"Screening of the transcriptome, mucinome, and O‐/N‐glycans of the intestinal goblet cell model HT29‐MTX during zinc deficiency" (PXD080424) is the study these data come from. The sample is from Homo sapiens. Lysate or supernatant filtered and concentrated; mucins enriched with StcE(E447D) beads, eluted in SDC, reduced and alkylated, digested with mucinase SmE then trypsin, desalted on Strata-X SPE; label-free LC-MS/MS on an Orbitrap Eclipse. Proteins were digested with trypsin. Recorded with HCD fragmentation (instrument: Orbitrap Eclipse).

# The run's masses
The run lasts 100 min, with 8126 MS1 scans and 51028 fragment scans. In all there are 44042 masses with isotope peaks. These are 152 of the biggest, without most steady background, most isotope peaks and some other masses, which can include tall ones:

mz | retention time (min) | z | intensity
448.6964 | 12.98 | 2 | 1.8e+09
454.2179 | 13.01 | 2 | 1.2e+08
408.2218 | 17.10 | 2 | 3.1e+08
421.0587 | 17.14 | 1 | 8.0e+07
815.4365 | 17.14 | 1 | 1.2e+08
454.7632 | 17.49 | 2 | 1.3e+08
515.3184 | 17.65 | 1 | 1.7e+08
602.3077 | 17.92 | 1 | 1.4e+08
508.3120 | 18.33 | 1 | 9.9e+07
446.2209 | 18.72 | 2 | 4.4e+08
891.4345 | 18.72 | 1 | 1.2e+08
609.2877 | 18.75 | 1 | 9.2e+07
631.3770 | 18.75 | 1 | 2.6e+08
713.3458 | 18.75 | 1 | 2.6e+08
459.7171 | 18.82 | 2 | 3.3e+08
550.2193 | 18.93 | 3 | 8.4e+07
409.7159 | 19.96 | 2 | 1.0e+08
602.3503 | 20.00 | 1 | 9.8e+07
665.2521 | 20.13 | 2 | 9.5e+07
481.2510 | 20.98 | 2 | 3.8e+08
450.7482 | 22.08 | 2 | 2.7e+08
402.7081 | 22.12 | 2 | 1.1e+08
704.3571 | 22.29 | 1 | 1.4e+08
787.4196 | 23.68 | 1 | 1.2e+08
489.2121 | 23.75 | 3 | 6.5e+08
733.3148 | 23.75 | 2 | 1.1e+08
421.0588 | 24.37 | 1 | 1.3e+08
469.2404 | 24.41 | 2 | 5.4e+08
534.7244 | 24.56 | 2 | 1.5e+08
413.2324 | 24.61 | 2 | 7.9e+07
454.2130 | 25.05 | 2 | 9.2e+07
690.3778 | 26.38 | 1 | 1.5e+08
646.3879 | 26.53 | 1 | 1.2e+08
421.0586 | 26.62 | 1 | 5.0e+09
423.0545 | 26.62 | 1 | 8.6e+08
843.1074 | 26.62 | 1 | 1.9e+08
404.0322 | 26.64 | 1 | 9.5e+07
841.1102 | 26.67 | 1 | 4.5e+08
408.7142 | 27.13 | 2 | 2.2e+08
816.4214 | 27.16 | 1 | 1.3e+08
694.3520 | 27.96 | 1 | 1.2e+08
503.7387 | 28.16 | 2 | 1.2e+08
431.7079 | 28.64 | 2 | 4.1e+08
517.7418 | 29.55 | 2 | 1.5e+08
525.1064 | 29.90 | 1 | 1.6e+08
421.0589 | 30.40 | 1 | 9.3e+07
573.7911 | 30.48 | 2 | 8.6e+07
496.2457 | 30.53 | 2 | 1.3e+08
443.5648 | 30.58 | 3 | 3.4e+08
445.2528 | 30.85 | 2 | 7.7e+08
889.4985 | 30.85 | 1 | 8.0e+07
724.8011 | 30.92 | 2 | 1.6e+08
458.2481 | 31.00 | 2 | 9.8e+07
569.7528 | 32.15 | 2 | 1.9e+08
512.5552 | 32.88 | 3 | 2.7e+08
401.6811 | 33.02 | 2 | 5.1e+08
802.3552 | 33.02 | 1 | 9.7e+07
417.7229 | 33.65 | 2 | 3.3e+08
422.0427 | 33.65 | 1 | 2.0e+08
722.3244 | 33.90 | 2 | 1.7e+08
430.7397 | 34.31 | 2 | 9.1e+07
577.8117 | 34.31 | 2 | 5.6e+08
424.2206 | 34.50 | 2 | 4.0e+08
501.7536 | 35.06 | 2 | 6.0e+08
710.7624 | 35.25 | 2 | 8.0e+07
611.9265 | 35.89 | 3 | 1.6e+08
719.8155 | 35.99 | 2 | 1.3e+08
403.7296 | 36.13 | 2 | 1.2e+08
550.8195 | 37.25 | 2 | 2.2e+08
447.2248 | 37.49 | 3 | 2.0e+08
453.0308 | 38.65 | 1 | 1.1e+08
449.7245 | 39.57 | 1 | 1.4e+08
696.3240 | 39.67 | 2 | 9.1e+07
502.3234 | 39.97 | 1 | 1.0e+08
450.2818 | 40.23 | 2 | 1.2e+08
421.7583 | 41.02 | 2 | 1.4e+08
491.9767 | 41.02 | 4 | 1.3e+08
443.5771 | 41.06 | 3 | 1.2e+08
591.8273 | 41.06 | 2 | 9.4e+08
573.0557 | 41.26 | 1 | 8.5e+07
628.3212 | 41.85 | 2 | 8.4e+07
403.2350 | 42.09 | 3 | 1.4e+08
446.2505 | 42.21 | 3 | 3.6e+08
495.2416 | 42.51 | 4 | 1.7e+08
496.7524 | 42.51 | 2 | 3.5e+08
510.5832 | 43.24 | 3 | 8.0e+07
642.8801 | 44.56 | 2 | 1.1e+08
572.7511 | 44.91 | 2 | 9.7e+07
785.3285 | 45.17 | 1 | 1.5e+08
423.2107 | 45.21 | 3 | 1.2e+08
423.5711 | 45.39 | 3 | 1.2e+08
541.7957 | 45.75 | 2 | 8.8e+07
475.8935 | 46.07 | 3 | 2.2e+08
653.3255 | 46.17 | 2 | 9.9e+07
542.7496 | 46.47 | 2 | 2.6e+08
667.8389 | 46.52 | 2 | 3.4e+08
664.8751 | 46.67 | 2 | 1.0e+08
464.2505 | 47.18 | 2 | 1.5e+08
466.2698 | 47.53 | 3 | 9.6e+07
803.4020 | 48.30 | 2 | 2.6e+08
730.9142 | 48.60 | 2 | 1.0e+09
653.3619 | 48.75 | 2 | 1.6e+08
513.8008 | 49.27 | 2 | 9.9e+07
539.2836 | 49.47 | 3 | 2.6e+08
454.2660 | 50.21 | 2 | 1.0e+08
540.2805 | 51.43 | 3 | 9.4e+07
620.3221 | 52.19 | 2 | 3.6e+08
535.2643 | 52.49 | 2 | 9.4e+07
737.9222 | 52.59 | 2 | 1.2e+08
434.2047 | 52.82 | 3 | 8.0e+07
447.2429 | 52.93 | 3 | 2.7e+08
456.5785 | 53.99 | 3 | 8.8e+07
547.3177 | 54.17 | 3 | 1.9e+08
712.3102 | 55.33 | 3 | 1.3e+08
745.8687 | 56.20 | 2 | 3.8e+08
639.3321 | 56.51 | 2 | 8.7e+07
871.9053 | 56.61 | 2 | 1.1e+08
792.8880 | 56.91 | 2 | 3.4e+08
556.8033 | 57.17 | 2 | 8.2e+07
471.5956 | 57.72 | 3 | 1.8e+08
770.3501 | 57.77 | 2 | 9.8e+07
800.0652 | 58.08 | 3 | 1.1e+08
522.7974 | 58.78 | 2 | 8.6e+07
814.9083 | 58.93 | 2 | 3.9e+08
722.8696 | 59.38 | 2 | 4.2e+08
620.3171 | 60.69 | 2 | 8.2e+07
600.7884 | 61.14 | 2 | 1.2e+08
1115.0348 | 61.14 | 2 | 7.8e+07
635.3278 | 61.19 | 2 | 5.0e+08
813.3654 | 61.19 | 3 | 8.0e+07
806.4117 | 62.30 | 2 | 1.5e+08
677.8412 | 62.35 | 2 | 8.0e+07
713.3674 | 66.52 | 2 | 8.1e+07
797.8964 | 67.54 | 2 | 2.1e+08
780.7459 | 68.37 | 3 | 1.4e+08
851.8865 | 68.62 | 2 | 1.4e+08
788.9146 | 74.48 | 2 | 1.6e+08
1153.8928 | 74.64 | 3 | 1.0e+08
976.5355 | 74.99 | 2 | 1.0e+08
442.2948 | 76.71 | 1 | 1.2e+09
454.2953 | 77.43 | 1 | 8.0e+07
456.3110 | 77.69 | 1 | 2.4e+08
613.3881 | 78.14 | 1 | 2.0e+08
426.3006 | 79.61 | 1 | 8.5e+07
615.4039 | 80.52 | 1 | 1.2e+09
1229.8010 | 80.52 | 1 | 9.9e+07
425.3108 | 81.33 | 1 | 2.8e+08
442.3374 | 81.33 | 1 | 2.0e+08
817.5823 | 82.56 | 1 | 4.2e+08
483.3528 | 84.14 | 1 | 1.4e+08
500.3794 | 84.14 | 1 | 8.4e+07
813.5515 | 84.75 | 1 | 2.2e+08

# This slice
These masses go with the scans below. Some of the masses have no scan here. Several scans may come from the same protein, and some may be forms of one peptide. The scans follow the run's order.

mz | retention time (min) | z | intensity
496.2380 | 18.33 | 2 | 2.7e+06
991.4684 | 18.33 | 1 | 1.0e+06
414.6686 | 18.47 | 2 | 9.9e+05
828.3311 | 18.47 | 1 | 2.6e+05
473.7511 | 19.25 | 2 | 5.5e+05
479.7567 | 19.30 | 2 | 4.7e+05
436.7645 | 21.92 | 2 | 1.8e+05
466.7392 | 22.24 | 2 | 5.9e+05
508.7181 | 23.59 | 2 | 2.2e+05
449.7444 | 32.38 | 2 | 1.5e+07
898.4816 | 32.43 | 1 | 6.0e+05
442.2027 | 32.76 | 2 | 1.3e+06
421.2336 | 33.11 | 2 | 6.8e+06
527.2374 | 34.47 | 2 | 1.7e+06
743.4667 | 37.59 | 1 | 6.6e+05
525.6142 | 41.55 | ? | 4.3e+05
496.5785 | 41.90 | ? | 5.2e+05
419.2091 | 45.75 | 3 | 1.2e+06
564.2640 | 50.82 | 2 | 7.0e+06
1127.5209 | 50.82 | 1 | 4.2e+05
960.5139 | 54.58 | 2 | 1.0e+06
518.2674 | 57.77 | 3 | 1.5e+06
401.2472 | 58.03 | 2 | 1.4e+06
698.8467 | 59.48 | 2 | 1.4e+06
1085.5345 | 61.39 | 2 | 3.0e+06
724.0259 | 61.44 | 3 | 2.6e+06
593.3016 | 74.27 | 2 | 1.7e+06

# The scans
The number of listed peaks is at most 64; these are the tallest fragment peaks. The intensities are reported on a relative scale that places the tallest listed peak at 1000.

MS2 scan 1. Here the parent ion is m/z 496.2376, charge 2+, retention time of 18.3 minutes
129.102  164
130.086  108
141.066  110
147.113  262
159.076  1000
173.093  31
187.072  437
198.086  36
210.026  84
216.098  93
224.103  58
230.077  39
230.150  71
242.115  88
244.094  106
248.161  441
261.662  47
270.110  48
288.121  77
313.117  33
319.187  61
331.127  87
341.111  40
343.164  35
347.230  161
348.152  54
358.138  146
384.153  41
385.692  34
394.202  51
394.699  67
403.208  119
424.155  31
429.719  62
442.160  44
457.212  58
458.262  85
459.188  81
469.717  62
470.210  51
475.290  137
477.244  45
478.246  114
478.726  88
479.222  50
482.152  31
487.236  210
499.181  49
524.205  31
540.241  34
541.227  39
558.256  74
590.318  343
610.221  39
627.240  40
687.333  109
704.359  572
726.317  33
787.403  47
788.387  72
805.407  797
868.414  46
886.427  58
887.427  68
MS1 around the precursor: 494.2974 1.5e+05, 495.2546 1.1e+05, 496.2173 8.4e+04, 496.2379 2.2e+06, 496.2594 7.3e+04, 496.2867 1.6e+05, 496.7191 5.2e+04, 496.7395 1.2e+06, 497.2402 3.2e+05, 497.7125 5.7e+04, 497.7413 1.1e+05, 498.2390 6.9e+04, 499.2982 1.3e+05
Suggested sequence: DATNDQVTK
Reliability: 0.99
Peak identities: a2 (159.076); y7 (805.407); y6 (704.359); y2 (248.161); b2 (187.072); y5 (590.318); y1 (147.113); precursor-H2O++ (487.236); y1-H2O (129.102); y3 (347.230); int NDQ (358.138); y4 (475.290); y7++ (403.208); y6-NH3 (687.333); y1-NH3 (130.086); int DQ (244.094); int TN (216.098); int TND (331.127); y4-NH3 (458.262); int TNDQ (459.188); b3 (288.121); y7-NH3 (788.387); y2-H2O (230.150); y8-H2O++ (429.719); y7-H2O++ (394.202); b5-H2O (499.181); b3-H2O (270.110); y7-H2O (787.403); b4-H2O (384.153); b6-H2O (627.240); int ND (230.077); int TN-H2O (198.086); int DQV (343.164); int TND-H2O (313.117); int AT (173.093)

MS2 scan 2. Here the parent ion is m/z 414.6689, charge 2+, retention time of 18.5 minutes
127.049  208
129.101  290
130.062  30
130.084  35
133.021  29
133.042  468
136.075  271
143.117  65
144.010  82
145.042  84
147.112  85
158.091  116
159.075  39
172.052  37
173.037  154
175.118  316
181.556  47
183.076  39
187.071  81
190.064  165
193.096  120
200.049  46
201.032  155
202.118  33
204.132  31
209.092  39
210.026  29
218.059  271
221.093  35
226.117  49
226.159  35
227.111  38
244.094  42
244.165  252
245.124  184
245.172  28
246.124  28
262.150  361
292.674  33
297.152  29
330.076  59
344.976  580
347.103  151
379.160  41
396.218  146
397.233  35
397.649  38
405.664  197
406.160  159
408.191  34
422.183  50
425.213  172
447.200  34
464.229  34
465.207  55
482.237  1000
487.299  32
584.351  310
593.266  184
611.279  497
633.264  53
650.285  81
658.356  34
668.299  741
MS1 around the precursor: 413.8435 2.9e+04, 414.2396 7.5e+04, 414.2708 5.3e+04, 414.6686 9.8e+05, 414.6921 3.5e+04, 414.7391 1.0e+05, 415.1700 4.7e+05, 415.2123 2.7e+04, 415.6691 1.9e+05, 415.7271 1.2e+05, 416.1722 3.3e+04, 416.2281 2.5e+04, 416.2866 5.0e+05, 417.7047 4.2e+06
Suggested sequence: C(cam)GEGYSR
Reliability: 0.99
Peak identities: y4 (482.237); y6 (668.299); y5 (611.279); a1 (133.042); y2 (262.150); y1 (175.118); imm(Y) (136.075); b2 (218.059); precursor-H2O++ (405.664); y2-NH3 (245.124); y5-H2O (593.266); y3 (425.213); a2 (190.064); precursor-NH3++ (406.160); b3 (347.103); int GY-CO (193.096); y1-NH3 (158.091); int GE (187.071); y6-H2O (650.285); y4-NH3 (465.207); b2-H2O (200.049); int GEG (244.094); int GE-CO (159.075); int GY (221.093); y3-NH3 (408.191); y4-H2O (464.229)

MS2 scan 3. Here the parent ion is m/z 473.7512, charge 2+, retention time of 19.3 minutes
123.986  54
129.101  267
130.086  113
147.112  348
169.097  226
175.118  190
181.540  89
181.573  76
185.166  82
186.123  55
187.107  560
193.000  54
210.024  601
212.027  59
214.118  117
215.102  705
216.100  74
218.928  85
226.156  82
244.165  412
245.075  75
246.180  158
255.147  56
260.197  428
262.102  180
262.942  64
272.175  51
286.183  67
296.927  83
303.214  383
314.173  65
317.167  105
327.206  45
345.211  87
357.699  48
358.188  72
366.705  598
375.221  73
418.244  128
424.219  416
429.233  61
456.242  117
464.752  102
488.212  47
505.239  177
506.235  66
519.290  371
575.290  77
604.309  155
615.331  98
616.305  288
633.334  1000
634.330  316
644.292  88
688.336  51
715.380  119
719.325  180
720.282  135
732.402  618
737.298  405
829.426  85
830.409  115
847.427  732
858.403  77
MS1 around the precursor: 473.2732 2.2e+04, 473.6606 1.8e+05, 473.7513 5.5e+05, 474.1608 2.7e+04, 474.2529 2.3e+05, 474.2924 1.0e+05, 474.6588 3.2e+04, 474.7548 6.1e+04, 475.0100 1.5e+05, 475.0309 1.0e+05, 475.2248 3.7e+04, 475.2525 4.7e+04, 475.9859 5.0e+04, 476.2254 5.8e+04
Suggested sequence: VDVNTDRK
Reliability: 0.99
Peak identities: y5 (633.334); y7 (847.427); b2 (215.102); y6 (732.402); y6++ (366.705); a2 (187.107); y7++ (424.219); y2 (303.214); y4 (519.290); y1 (147.112); y5-NH3 (616.305); y1-H2O (129.101); y3 (418.244); y6-NH3 (715.380); int VN (214.118); y7-NH3 (830.409); y1-NH3 (130.086); y5++ (317.167); precursor-H2O++ (464.752); y5-H2O (615.331); b6 (644.292); y7-H2O (829.426); int NT (216.100); y6-NH3++ (358.188); y2-NH3 (286.183); b3 (314.173); int VN-CO (186.123); y6-H2O++ (357.699)

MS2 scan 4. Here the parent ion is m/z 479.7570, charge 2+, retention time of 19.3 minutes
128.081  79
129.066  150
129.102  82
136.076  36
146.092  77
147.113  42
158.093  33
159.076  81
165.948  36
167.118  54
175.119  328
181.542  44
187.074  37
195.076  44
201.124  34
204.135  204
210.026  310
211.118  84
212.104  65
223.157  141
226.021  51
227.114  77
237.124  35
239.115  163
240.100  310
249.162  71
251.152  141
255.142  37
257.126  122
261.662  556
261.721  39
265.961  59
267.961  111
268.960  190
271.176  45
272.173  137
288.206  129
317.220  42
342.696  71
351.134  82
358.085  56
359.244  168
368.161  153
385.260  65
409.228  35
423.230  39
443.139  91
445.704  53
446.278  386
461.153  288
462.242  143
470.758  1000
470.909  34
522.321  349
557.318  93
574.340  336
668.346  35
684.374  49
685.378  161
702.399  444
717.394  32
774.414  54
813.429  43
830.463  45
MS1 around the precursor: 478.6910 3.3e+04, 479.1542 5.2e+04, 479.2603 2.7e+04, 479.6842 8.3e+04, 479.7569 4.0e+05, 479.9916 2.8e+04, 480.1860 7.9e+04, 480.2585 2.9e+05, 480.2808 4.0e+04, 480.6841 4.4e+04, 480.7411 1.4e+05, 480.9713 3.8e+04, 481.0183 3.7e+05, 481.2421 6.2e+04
Suggested sequence: QQQQSALR
Reliability: 0.99
Peak identities: precursor-H2O++ (470.758); y6 (702.399); y4 (446.278); y5 (574.340); y1 (175.119); b2-NH3 (240.100); y3 (359.244); b2-H2O (239.115); y6-NH3 (685.378); b3-NH3 (368.161); y2 (288.206); b2 (257.126); y5-NH3 (557.318); int SA (159.076); y6-H2O++ (342.696); y6-H2O (684.374); y7 (830.463); y2-NH3 (271.176); y7-NH3 (813.429); y1-NH3 (158.093)

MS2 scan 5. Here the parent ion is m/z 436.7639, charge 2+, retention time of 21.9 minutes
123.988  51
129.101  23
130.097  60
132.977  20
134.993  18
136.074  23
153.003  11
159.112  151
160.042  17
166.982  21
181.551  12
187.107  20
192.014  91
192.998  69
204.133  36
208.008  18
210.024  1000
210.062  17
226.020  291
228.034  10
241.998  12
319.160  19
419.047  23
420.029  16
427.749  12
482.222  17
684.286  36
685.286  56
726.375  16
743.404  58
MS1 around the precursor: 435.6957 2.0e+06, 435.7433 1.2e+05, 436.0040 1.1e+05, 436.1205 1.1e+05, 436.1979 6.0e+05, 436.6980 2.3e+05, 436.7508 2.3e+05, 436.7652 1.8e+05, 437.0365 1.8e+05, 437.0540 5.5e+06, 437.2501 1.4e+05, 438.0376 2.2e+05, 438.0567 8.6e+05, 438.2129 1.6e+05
Suggested sequence: EAAAAALKK
Reliability: 0.60
Peak identities: y1-H2O (129.101)

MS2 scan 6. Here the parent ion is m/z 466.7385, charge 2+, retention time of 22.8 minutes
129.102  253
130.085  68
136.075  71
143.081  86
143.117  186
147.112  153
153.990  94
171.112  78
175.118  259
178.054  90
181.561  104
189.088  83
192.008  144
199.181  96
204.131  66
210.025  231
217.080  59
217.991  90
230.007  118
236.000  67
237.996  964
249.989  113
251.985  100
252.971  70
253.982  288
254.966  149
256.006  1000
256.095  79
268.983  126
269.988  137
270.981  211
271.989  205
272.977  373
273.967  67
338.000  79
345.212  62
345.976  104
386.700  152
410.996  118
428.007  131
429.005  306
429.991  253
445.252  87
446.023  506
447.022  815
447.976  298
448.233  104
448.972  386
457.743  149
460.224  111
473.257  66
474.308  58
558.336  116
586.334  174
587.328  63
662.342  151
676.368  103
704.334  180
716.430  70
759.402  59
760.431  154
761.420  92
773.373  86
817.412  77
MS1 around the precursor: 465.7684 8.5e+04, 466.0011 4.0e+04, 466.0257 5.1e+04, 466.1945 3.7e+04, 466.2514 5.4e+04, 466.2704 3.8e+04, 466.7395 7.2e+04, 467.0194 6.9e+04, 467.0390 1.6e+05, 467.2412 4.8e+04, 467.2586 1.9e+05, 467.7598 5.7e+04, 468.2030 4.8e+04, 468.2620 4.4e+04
Suggested sequence: unknown

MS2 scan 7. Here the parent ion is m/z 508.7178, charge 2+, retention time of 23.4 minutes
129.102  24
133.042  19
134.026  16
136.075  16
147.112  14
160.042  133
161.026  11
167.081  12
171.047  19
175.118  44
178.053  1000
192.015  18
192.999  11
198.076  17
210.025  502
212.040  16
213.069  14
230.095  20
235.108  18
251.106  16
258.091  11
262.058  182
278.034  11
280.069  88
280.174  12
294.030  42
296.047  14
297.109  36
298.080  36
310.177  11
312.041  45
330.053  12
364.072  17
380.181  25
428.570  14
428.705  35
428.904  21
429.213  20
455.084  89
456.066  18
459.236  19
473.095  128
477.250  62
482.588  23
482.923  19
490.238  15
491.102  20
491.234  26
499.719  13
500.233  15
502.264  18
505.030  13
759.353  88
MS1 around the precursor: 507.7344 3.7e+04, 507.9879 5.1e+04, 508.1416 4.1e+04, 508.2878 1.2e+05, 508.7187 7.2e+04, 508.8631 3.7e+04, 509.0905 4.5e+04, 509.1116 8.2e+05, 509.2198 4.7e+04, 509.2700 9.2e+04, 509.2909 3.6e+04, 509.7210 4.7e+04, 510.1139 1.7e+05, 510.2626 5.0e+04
Suggested sequence: C(cam)PPC(cam)TPER
Reliability: 0.90
Peak identities: y6 (759.353); y1 (175.118); y7++ (428.705); y6++ (380.181); a2 (230.095); a1 (133.042); y4 (502.264); precursor-H2O++ (499.719); b2 (258.091)

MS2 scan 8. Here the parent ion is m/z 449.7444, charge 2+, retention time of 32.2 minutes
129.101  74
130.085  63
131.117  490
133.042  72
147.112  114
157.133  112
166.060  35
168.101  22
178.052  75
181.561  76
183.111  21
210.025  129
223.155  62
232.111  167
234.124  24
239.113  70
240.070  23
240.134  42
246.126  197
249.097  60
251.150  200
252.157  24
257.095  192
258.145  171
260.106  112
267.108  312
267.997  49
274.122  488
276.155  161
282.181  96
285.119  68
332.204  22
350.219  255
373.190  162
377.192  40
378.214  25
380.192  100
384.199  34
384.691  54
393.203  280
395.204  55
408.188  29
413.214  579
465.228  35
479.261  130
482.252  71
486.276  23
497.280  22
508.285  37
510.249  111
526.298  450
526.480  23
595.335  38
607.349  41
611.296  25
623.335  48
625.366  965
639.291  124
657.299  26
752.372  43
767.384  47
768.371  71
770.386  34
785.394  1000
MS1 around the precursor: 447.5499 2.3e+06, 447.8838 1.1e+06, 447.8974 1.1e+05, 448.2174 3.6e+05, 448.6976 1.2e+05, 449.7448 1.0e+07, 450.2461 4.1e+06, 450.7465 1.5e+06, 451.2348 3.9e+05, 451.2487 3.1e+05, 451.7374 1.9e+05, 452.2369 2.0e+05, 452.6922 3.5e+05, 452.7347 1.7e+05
Suggested sequence: LC(cam)VLHEK
Reliability: 0.99
Peak identities: y6 (785.394); y5 (625.366); y3 (413.214); b2 (274.122); y4 (526.298); int HE (267.108); y6++ (393.203); int VLH (350.219); int LH (251.150); a2 (246.126); y2-H2O (258.145); int C(cam)V-CO (232.111); b3 (373.190); y2 (276.155); int VLHE (479.261); y1 (147.112); int C(cam)V (260.106); int C(cam)VLH (510.249); int LHE (380.192); y1-H2O (129.101); imm(C(cam)) (133.042); y6-NH3 (768.371); int HE-CO (239.113); y1-NH3 (130.085); int LH-CO (223.155); int HE-H2O (249.097); y3-H2O (395.204); y6-NH3++ (384.691); b5 (623.335); y6-H2O (767.384); b6 (752.372); y5-H2O (607.349); a5 (595.335); y4-H2O (508.285); y6-H2O++ (384.199); b4 (486.276)

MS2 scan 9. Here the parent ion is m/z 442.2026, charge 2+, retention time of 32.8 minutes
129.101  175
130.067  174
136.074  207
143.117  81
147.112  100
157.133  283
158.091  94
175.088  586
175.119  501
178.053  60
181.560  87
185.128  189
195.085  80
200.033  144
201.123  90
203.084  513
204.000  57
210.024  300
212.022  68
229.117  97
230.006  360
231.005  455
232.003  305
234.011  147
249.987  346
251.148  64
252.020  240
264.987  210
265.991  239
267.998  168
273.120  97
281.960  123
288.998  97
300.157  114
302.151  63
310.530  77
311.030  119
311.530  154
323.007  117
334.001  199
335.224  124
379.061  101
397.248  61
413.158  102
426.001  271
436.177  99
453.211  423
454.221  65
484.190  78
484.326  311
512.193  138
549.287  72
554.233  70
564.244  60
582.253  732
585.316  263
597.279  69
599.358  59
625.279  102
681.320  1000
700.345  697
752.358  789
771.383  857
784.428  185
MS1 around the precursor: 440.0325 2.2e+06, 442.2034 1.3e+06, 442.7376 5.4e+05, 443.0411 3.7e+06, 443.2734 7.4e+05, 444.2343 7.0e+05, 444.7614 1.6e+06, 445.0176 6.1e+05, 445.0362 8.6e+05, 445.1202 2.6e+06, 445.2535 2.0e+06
Suggested sequence: MAVEYDR
Reliability: 0.99
Peak identities: y5 (681.320); y6 (752.358); y4 (582.253); a2 (175.088); b2 (203.084); y1 (175.119); y3 (453.211); imm(Y) (136.074); y3-NH3 (436.177); y2-NH3 (273.120); y1-NH3 (158.091); b3 (302.151); y4-H2O (564.244)
Further peaks fit a co-eluting peptide: IADMGHLK/2 at m/z 442.74, with y1 (147.112); b2 (185.128); b3 (300.157); y5 (585.316); b6 (625.279); y6 (700.345); y7 (771.383)

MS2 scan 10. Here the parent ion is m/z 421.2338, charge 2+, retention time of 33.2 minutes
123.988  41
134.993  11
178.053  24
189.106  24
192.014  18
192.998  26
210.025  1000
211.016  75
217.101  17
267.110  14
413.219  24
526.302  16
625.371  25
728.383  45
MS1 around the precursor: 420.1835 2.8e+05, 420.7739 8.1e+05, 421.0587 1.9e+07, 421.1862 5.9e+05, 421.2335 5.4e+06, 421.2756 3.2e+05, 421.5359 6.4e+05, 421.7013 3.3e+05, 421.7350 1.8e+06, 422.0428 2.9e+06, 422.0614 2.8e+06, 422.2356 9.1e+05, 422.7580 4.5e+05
Against scan 8, this peptide measures about 57.02 Da lighter. Recurring here: scan 8's y3, y4 and y5. Shifted by that mass: scan 8's b2 to 217.101, y6 to 728.383.
Suggested sequence: LCVLHEK
Reliability: 0.90
Peak identities: y6 (728.383); y5 (625.371); y3 (413.219); a2 (189.106); b2 (217.101); y4 (526.302)

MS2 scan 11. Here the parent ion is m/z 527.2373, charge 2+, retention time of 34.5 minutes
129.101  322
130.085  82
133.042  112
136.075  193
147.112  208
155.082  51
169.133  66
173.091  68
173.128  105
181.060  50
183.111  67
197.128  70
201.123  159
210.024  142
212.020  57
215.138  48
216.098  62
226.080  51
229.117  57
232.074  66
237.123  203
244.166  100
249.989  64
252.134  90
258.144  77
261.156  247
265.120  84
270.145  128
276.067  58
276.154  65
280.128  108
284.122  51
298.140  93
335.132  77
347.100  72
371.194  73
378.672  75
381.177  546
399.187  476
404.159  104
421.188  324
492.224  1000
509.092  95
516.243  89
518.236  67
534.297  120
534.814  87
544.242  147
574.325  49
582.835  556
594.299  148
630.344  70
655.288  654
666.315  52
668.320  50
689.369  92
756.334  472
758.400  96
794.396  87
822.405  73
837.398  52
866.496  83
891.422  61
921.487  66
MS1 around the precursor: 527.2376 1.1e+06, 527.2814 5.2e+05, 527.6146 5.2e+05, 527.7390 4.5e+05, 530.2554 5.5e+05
Suggested sequence: (pyro)-QSVTYAC(cam)NK
Reliability: 0.99
Peak identities: y4 (492.224); y5 (655.288); b4-H2O (381.177); b4 (399.187); y6 (756.334); y3 (421.188); y1-H2O (129.101); y2 (261.156); y1 (147.112); int TY-CO (237.123); imm(Y) (136.075); int VT (201.123); b5-H2O (544.242); a3 (270.145); imm(C(cam)) (133.042); b3-H2O (280.128); int VT-CO (173.128); y3-NH3 (404.159); b3 (298.140); int TY (265.120); y1-NH3 (130.085); y6++ (378.672); a4 (371.194); precursor-H2O++ (518.236); int VT-H2O (183.111); int AC(cam) (232.074); y7-H2O (837.398); b2-H2O (181.060)

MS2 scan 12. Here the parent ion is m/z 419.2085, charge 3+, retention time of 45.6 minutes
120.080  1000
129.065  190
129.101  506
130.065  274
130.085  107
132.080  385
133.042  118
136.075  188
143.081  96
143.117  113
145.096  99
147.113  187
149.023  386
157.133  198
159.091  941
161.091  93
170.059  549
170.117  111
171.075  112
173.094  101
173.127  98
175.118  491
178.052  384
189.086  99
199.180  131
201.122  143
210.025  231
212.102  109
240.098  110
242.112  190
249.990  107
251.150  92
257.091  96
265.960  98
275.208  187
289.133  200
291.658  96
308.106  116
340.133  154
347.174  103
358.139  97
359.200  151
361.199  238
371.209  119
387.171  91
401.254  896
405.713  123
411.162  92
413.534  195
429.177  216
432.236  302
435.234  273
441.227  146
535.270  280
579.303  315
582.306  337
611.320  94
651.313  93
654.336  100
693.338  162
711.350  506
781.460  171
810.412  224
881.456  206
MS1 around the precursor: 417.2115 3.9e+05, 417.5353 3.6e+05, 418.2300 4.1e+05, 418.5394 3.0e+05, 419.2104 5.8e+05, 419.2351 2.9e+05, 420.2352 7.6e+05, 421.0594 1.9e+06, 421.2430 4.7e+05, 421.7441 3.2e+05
Suggested sequence: WSTAVEFC(cam)KK
Reliability: 0.99
Peak identities: imm(F) (120.080); imm(W) (159.091); y1-H2O (129.101); y5 (711.350); y4 (582.306); y9++ (535.270); y3 (435.234); y6 (810.412); y7 (881.456); precursor-NH3+++ (413.534); y1 (147.113); y2 (275.208); y5-H2O (693.338); y7++ (441.227); y6++ (405.713); imm(C(cam)) (133.042); y1-NH3 (130.085); a3 (347.174); y4++ (291.658)

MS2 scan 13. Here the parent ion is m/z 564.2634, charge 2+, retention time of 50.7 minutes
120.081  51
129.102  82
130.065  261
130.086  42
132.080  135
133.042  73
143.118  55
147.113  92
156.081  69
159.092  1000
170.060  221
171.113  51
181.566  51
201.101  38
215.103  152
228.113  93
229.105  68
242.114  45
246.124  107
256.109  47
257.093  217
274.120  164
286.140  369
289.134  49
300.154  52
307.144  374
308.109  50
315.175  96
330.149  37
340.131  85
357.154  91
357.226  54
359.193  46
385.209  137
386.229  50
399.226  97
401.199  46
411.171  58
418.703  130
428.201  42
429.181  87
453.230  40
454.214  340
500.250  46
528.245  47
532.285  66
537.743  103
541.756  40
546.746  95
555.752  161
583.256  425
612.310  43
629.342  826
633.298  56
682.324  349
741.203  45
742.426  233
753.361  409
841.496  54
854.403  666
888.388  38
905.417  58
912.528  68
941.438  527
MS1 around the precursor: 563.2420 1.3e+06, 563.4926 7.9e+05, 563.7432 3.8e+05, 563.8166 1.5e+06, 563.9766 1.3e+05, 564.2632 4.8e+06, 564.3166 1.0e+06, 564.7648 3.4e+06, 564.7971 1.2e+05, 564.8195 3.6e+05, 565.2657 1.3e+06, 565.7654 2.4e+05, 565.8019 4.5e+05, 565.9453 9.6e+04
Compared with scan 12, the neutral mass is about 128.09 Da lighter. The peaks in common include that scan's y1. Moved by the same mass: scan 12's y3 to 307.144 (y2 here), y4 to 454.214 (y3 here), y5 to 583.256 (y4 here), y6 to 682.324 (y5 here), y7 to 753.361 (y6 here).
Suggested sequence: WSTAVEFC(cam)K
Reliability: 0.99
Peak identities: imm(W) (159.092); y7 (854.403); y8 (941.438); y4 (583.256); y6 (753.361); y2 (307.144); y5 (682.324); y3 (454.214); b2 (274.120); precursor-NH3++ (555.752); y7-H2O++ (418.703); a2 (246.124); y1 (147.113); b3-H2O (357.154); y1-H2O (129.102); imm(C(cam)) (133.042); int AV-CO (143.118); int AVE (300.154); imm(F) (120.081); int AV (171.113); int FC(cam) (308.109); y2-H2O (289.134); b2-H2O (256.109); int STAV (359.193); y1-NH3 (130.086)

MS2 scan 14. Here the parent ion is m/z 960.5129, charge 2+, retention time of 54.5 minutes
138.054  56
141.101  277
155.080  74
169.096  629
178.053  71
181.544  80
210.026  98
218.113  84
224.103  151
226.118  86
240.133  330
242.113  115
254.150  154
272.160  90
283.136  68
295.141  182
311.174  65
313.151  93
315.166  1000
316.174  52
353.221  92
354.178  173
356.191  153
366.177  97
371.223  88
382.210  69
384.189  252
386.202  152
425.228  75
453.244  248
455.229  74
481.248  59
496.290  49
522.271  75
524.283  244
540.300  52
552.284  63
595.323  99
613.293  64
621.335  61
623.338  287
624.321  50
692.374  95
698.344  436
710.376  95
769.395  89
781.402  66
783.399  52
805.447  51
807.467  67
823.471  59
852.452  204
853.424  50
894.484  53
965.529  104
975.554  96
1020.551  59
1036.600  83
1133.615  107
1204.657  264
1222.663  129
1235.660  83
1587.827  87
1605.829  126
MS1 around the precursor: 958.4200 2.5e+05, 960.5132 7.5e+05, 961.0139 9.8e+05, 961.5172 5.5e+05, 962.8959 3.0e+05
Suggested sequence: LASVPAGGAVAVSAAPGSAAPAAG
Reliability: 0.90
Peak identities: y4 (315.166); y9 (698.344); int AAP (240.133); b15-H2O (1204.657); int PGSAA (384.189); int PAGGAV (453.244); int PAGGA (354.178); b3-H2O (254.150); y5 (386.202); int PGS-H2O (224.103); b15 (1222.663); b20 (1605.829); int PGS (242.113); b14-H2O (1133.615); b12-H2O (975.554); int APGS (313.151); b4-H2O (353.221); b3 (272.160); y10 (769.395); b4 (371.223); b20-H2O (1587.827); int PAG (226.118); y3 (218.113); b10 (823.471); b10-H2O (805.447)

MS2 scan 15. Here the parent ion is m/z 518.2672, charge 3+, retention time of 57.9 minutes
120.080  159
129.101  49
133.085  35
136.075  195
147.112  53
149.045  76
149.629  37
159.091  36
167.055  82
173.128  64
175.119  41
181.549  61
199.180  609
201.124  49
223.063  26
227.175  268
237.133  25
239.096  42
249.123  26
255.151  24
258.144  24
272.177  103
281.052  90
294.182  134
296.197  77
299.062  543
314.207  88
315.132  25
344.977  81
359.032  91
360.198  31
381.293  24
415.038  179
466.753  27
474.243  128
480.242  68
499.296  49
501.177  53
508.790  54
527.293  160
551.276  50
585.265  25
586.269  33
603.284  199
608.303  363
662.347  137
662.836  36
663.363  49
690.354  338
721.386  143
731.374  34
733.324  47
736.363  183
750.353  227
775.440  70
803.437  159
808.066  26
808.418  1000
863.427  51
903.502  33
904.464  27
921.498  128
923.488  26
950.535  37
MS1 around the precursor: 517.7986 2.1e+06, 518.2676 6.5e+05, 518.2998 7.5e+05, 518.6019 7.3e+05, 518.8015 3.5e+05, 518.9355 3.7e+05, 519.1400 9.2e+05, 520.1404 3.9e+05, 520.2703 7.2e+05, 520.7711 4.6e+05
Suggested sequence: RAEGLYLFENGQR
Reliability: 0.99
Peak identities: b6 (690.354); y6 (750.353); y5 (603.284); imm(Y) (136.075); b5 (527.293); imm(F) (120.080); b7 (803.437); y4 (474.243); a7 (775.440); y7 (863.427); a5 (499.296); y6-NH3 (733.324); y1 (175.119); y3 (360.198); b8-H2O++ (466.753)
Further peaks fit a co-eluting peptide: LLSLGAGEFK/2 at m/z 517.80, with y1 (147.112); b2 (227.175); y2 (294.182); b3 (314.207); y4 (480.242); y6 (608.303); y7 (721.386); y8 (808.418); y9 (921.498)

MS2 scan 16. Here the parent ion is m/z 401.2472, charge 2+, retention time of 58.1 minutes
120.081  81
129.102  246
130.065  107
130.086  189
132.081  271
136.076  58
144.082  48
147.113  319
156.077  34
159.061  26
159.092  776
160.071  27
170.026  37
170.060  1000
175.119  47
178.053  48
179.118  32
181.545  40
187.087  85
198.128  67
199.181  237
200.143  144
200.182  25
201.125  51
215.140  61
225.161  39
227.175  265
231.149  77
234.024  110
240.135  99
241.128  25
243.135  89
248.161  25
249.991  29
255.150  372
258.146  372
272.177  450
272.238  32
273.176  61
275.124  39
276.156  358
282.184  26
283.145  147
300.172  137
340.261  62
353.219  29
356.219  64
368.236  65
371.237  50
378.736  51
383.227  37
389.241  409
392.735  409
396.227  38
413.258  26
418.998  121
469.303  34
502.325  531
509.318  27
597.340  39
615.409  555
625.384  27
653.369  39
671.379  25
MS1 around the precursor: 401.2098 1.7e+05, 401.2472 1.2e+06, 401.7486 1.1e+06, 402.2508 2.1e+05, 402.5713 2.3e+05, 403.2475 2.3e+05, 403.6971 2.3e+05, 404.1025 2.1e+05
Suggested sequence: WLLIGSL
Reliability: 0.90
Peak identities: imm(W) (159.092); y6 (615.409); y5 (502.325); a2 (272.177); y4 (389.241); precursor-NH3++ (392.735); y3-H2O (258.146); y3 (276.156); int LL (227.175); int LL-CO (199.181); b2 (300.172); int LLI (340.261); y2-H2O (201.125); b3 (413.258)

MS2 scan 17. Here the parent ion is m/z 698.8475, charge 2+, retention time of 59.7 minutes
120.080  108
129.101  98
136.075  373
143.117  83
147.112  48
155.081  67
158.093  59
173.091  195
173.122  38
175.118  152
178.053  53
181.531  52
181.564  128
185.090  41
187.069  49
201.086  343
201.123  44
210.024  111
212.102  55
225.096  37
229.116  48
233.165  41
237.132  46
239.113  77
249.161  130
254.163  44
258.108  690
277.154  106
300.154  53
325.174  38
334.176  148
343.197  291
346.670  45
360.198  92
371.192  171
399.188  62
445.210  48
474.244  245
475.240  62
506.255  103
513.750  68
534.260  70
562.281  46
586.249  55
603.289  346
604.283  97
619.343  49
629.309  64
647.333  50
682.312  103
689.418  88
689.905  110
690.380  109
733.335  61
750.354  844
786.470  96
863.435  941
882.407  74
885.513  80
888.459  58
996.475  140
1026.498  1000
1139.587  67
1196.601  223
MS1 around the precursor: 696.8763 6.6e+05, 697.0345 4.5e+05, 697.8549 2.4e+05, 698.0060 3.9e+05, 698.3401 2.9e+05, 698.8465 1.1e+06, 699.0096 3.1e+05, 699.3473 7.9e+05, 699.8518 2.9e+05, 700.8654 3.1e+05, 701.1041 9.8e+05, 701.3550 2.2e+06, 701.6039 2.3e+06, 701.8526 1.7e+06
Compared with scan 15, the neutral mass is about 156.10 Da lighter. Recurring here: that scan's y1, y3, y4, y5, y6 and y7. Moved by the same mass: scan 15's b5 to 371.192 (b4 here), b6 to 534.260 (b5 here), b7 to 647.333 (b6 here).
Suggested sequence: AEGLYLFENGQR
Reliability: 0.99
Peak identities: y8 (1026.498); y7 (863.435); y6 (750.354); b3 (258.108); imm(Y) (136.075); y5 (603.289); b2 (201.086); a4 (343.197); y4 (474.244); y10 (1196.601); a2 (173.091); b4 (371.192); y1 (175.118); int GLY (334.176); int LY-CO (249.161); imm(F) (120.080); int LY (277.154); y3 (360.198); b5 (534.260); y8++ (513.750); y9 (1139.587); y6-NH3 (733.335); y1-NH3 (158.093); y5-NH3 (586.249); int EGL (300.154); b6 (647.333); int EG (187.069); a6 (619.343)

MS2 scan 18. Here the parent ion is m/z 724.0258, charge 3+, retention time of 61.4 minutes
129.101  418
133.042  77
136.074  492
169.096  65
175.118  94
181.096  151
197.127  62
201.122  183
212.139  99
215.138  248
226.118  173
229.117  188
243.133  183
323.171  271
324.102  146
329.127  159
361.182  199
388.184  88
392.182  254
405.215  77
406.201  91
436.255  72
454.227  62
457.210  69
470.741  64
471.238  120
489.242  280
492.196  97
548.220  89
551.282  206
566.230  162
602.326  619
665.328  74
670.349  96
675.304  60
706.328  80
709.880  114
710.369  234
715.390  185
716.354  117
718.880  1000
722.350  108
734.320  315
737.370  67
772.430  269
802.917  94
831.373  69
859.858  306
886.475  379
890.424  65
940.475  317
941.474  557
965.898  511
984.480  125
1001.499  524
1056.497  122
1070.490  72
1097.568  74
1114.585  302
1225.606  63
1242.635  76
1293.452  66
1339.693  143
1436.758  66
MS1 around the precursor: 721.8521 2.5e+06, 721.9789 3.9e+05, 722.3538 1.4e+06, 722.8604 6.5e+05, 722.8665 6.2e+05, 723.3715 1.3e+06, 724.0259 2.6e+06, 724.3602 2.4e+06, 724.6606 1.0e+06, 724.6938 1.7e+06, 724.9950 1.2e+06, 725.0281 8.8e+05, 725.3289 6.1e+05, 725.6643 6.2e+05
Suggested sequence: EIYC(cam)PAPPQIDNGIIQGER
Reliability: 0.99
Peak identities: y13++ (718.880); y5 (602.326); y9 (1001.499); imm(Y) (136.074); y8 (886.475); b6 (734.320); y10 (1114.585); y4 (489.242); int PPQ (323.171); y7 (772.430); a2 (215.138); y13-NH3++ (710.369); int PPQID (551.282); y3 (361.182); int ID (229.117); b2 (243.133); int ID-CO (201.122); int PQ (226.118); b4 (566.230); int C(cam)PA (329.127); y3++ (181.096); int YC(cam) (324.102); y12 (1339.693); y9-NH3 (984.480); b9 (1056.497); y4-H2O (471.238); y13-H2O++ (709.880); y12++ (670.349); y15++ (802.917); y1 (175.118); b3 (406.201); b4-H2O (548.220); b3-H2O (388.184); a6 (706.328); imm(C(cam)) (133.042); y11 (1242.635); y10-NH3 (1097.568); int PPQIDN (665.328); int PPQI (436.255); b7 (831.373); y13 (1436.758); int PA (169.096); y11-NH3 (1225.606); int PQID (454.227)

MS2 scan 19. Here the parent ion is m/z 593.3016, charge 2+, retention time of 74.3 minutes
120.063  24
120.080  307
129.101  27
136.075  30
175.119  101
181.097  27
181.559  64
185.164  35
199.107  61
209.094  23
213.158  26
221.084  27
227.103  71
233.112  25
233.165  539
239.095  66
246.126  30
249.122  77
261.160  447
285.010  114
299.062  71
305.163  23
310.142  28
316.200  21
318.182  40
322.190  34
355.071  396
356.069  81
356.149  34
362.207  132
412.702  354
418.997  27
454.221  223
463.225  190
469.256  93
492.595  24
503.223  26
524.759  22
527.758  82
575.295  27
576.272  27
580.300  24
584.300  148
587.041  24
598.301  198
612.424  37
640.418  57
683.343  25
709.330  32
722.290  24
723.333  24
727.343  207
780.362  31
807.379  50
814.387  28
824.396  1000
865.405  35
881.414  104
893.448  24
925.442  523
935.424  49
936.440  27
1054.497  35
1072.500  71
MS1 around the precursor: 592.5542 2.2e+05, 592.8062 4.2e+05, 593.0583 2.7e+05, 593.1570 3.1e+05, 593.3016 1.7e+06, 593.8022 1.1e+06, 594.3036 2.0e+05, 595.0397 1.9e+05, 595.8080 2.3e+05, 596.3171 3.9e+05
Suggested sequence: LFTPEEFFR
Reliability: 0.99
Peak identities: y6 (824.396); a2 (233.165); y7 (925.442); b2 (261.160); y6++ (412.702); imm(F) (120.080); y7-H2O++ (454.221); y5 (727.343); y4 (598.301); y7++ (463.225); precursor-H2O++ (584.300); b3 (362.207); y1 (175.119); y3 (469.256); y8-H2O++ (527.758); int FT (249.122); int PE (227.103); y8 (1072.500); int TP (199.107); y8-H2O (1054.497); y2 (322.190); y5-H2O (709.330); int TP-H2O (181.097); int PE-H2O (209.094); y2-NH3 (305.163)

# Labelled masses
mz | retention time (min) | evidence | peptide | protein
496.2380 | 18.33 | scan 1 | DATNDQVTK | IDH1
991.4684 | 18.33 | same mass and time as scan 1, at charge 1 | DATNDQVTK | IDH1
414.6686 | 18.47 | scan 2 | C(cam)GEGYSR | PRG4
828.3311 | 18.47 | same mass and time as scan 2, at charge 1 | C(cam)GEGYSR | PRG4
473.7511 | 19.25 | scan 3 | VDVNTDRK | SDF4
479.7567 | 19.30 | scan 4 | QQQQSALR | MYH14
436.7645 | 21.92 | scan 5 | EAAAAALKK (uncertain) | NQO1, if the peptide is right
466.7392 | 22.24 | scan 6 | not assigned | -
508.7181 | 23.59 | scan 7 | C(cam)PPC(cam)TPER | IGFBP2
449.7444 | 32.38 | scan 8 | LC(cam)VLHEK | ALB of Bos taurus, a contaminant
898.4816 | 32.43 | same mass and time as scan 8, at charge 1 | LC(cam)VLHEK | ALB of Bos taurus, a contaminant
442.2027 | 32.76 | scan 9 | MAVEYDR | LFNG
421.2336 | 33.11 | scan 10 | LCVLHEK | ALB of Bos taurus, a contaminant
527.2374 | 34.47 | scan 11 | (pyro)-QSVTYAC(cam)NK | CD55
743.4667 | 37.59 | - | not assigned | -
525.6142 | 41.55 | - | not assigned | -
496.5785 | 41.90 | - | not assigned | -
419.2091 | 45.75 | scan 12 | WSTAVEFC(cam)KK | CD55
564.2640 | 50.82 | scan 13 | WSTAVEFC(cam)K | CD55
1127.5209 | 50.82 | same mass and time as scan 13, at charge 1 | WSTAVEFC(cam)K | CD55
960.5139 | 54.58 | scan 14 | LASVPAGGAVAVSAAPGSAAPAAG | RPLP2
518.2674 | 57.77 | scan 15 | RAEGLYLFENGQR | CLEC11A
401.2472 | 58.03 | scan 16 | WLLIGSL | MANSC1 (or a close relative)
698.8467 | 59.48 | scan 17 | AEGLYLFENGQR | CLEC11A
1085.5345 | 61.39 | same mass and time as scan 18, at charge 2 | EIYC(cam)PAPPQIDNGIIQGER | CD55
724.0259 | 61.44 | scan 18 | EIYC(cam)PAPPQIDNGIIQGER | CD55
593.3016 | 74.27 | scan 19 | LFTPEEFFR | KITLG

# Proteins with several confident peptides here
- Scans 11, 12, 13 and 18: 4 peptides of Complement decay-accelerating factor (CD55, P08174). These scans cover residues 151-160, 222-240 and 247-255 of its 381 residues.
- Scans 15 and 17: 2 peptides of C-type lectin domain family 11 member A (CLEC11A, Q9Y240). These scans cover residues 246-258 of its 323 residues.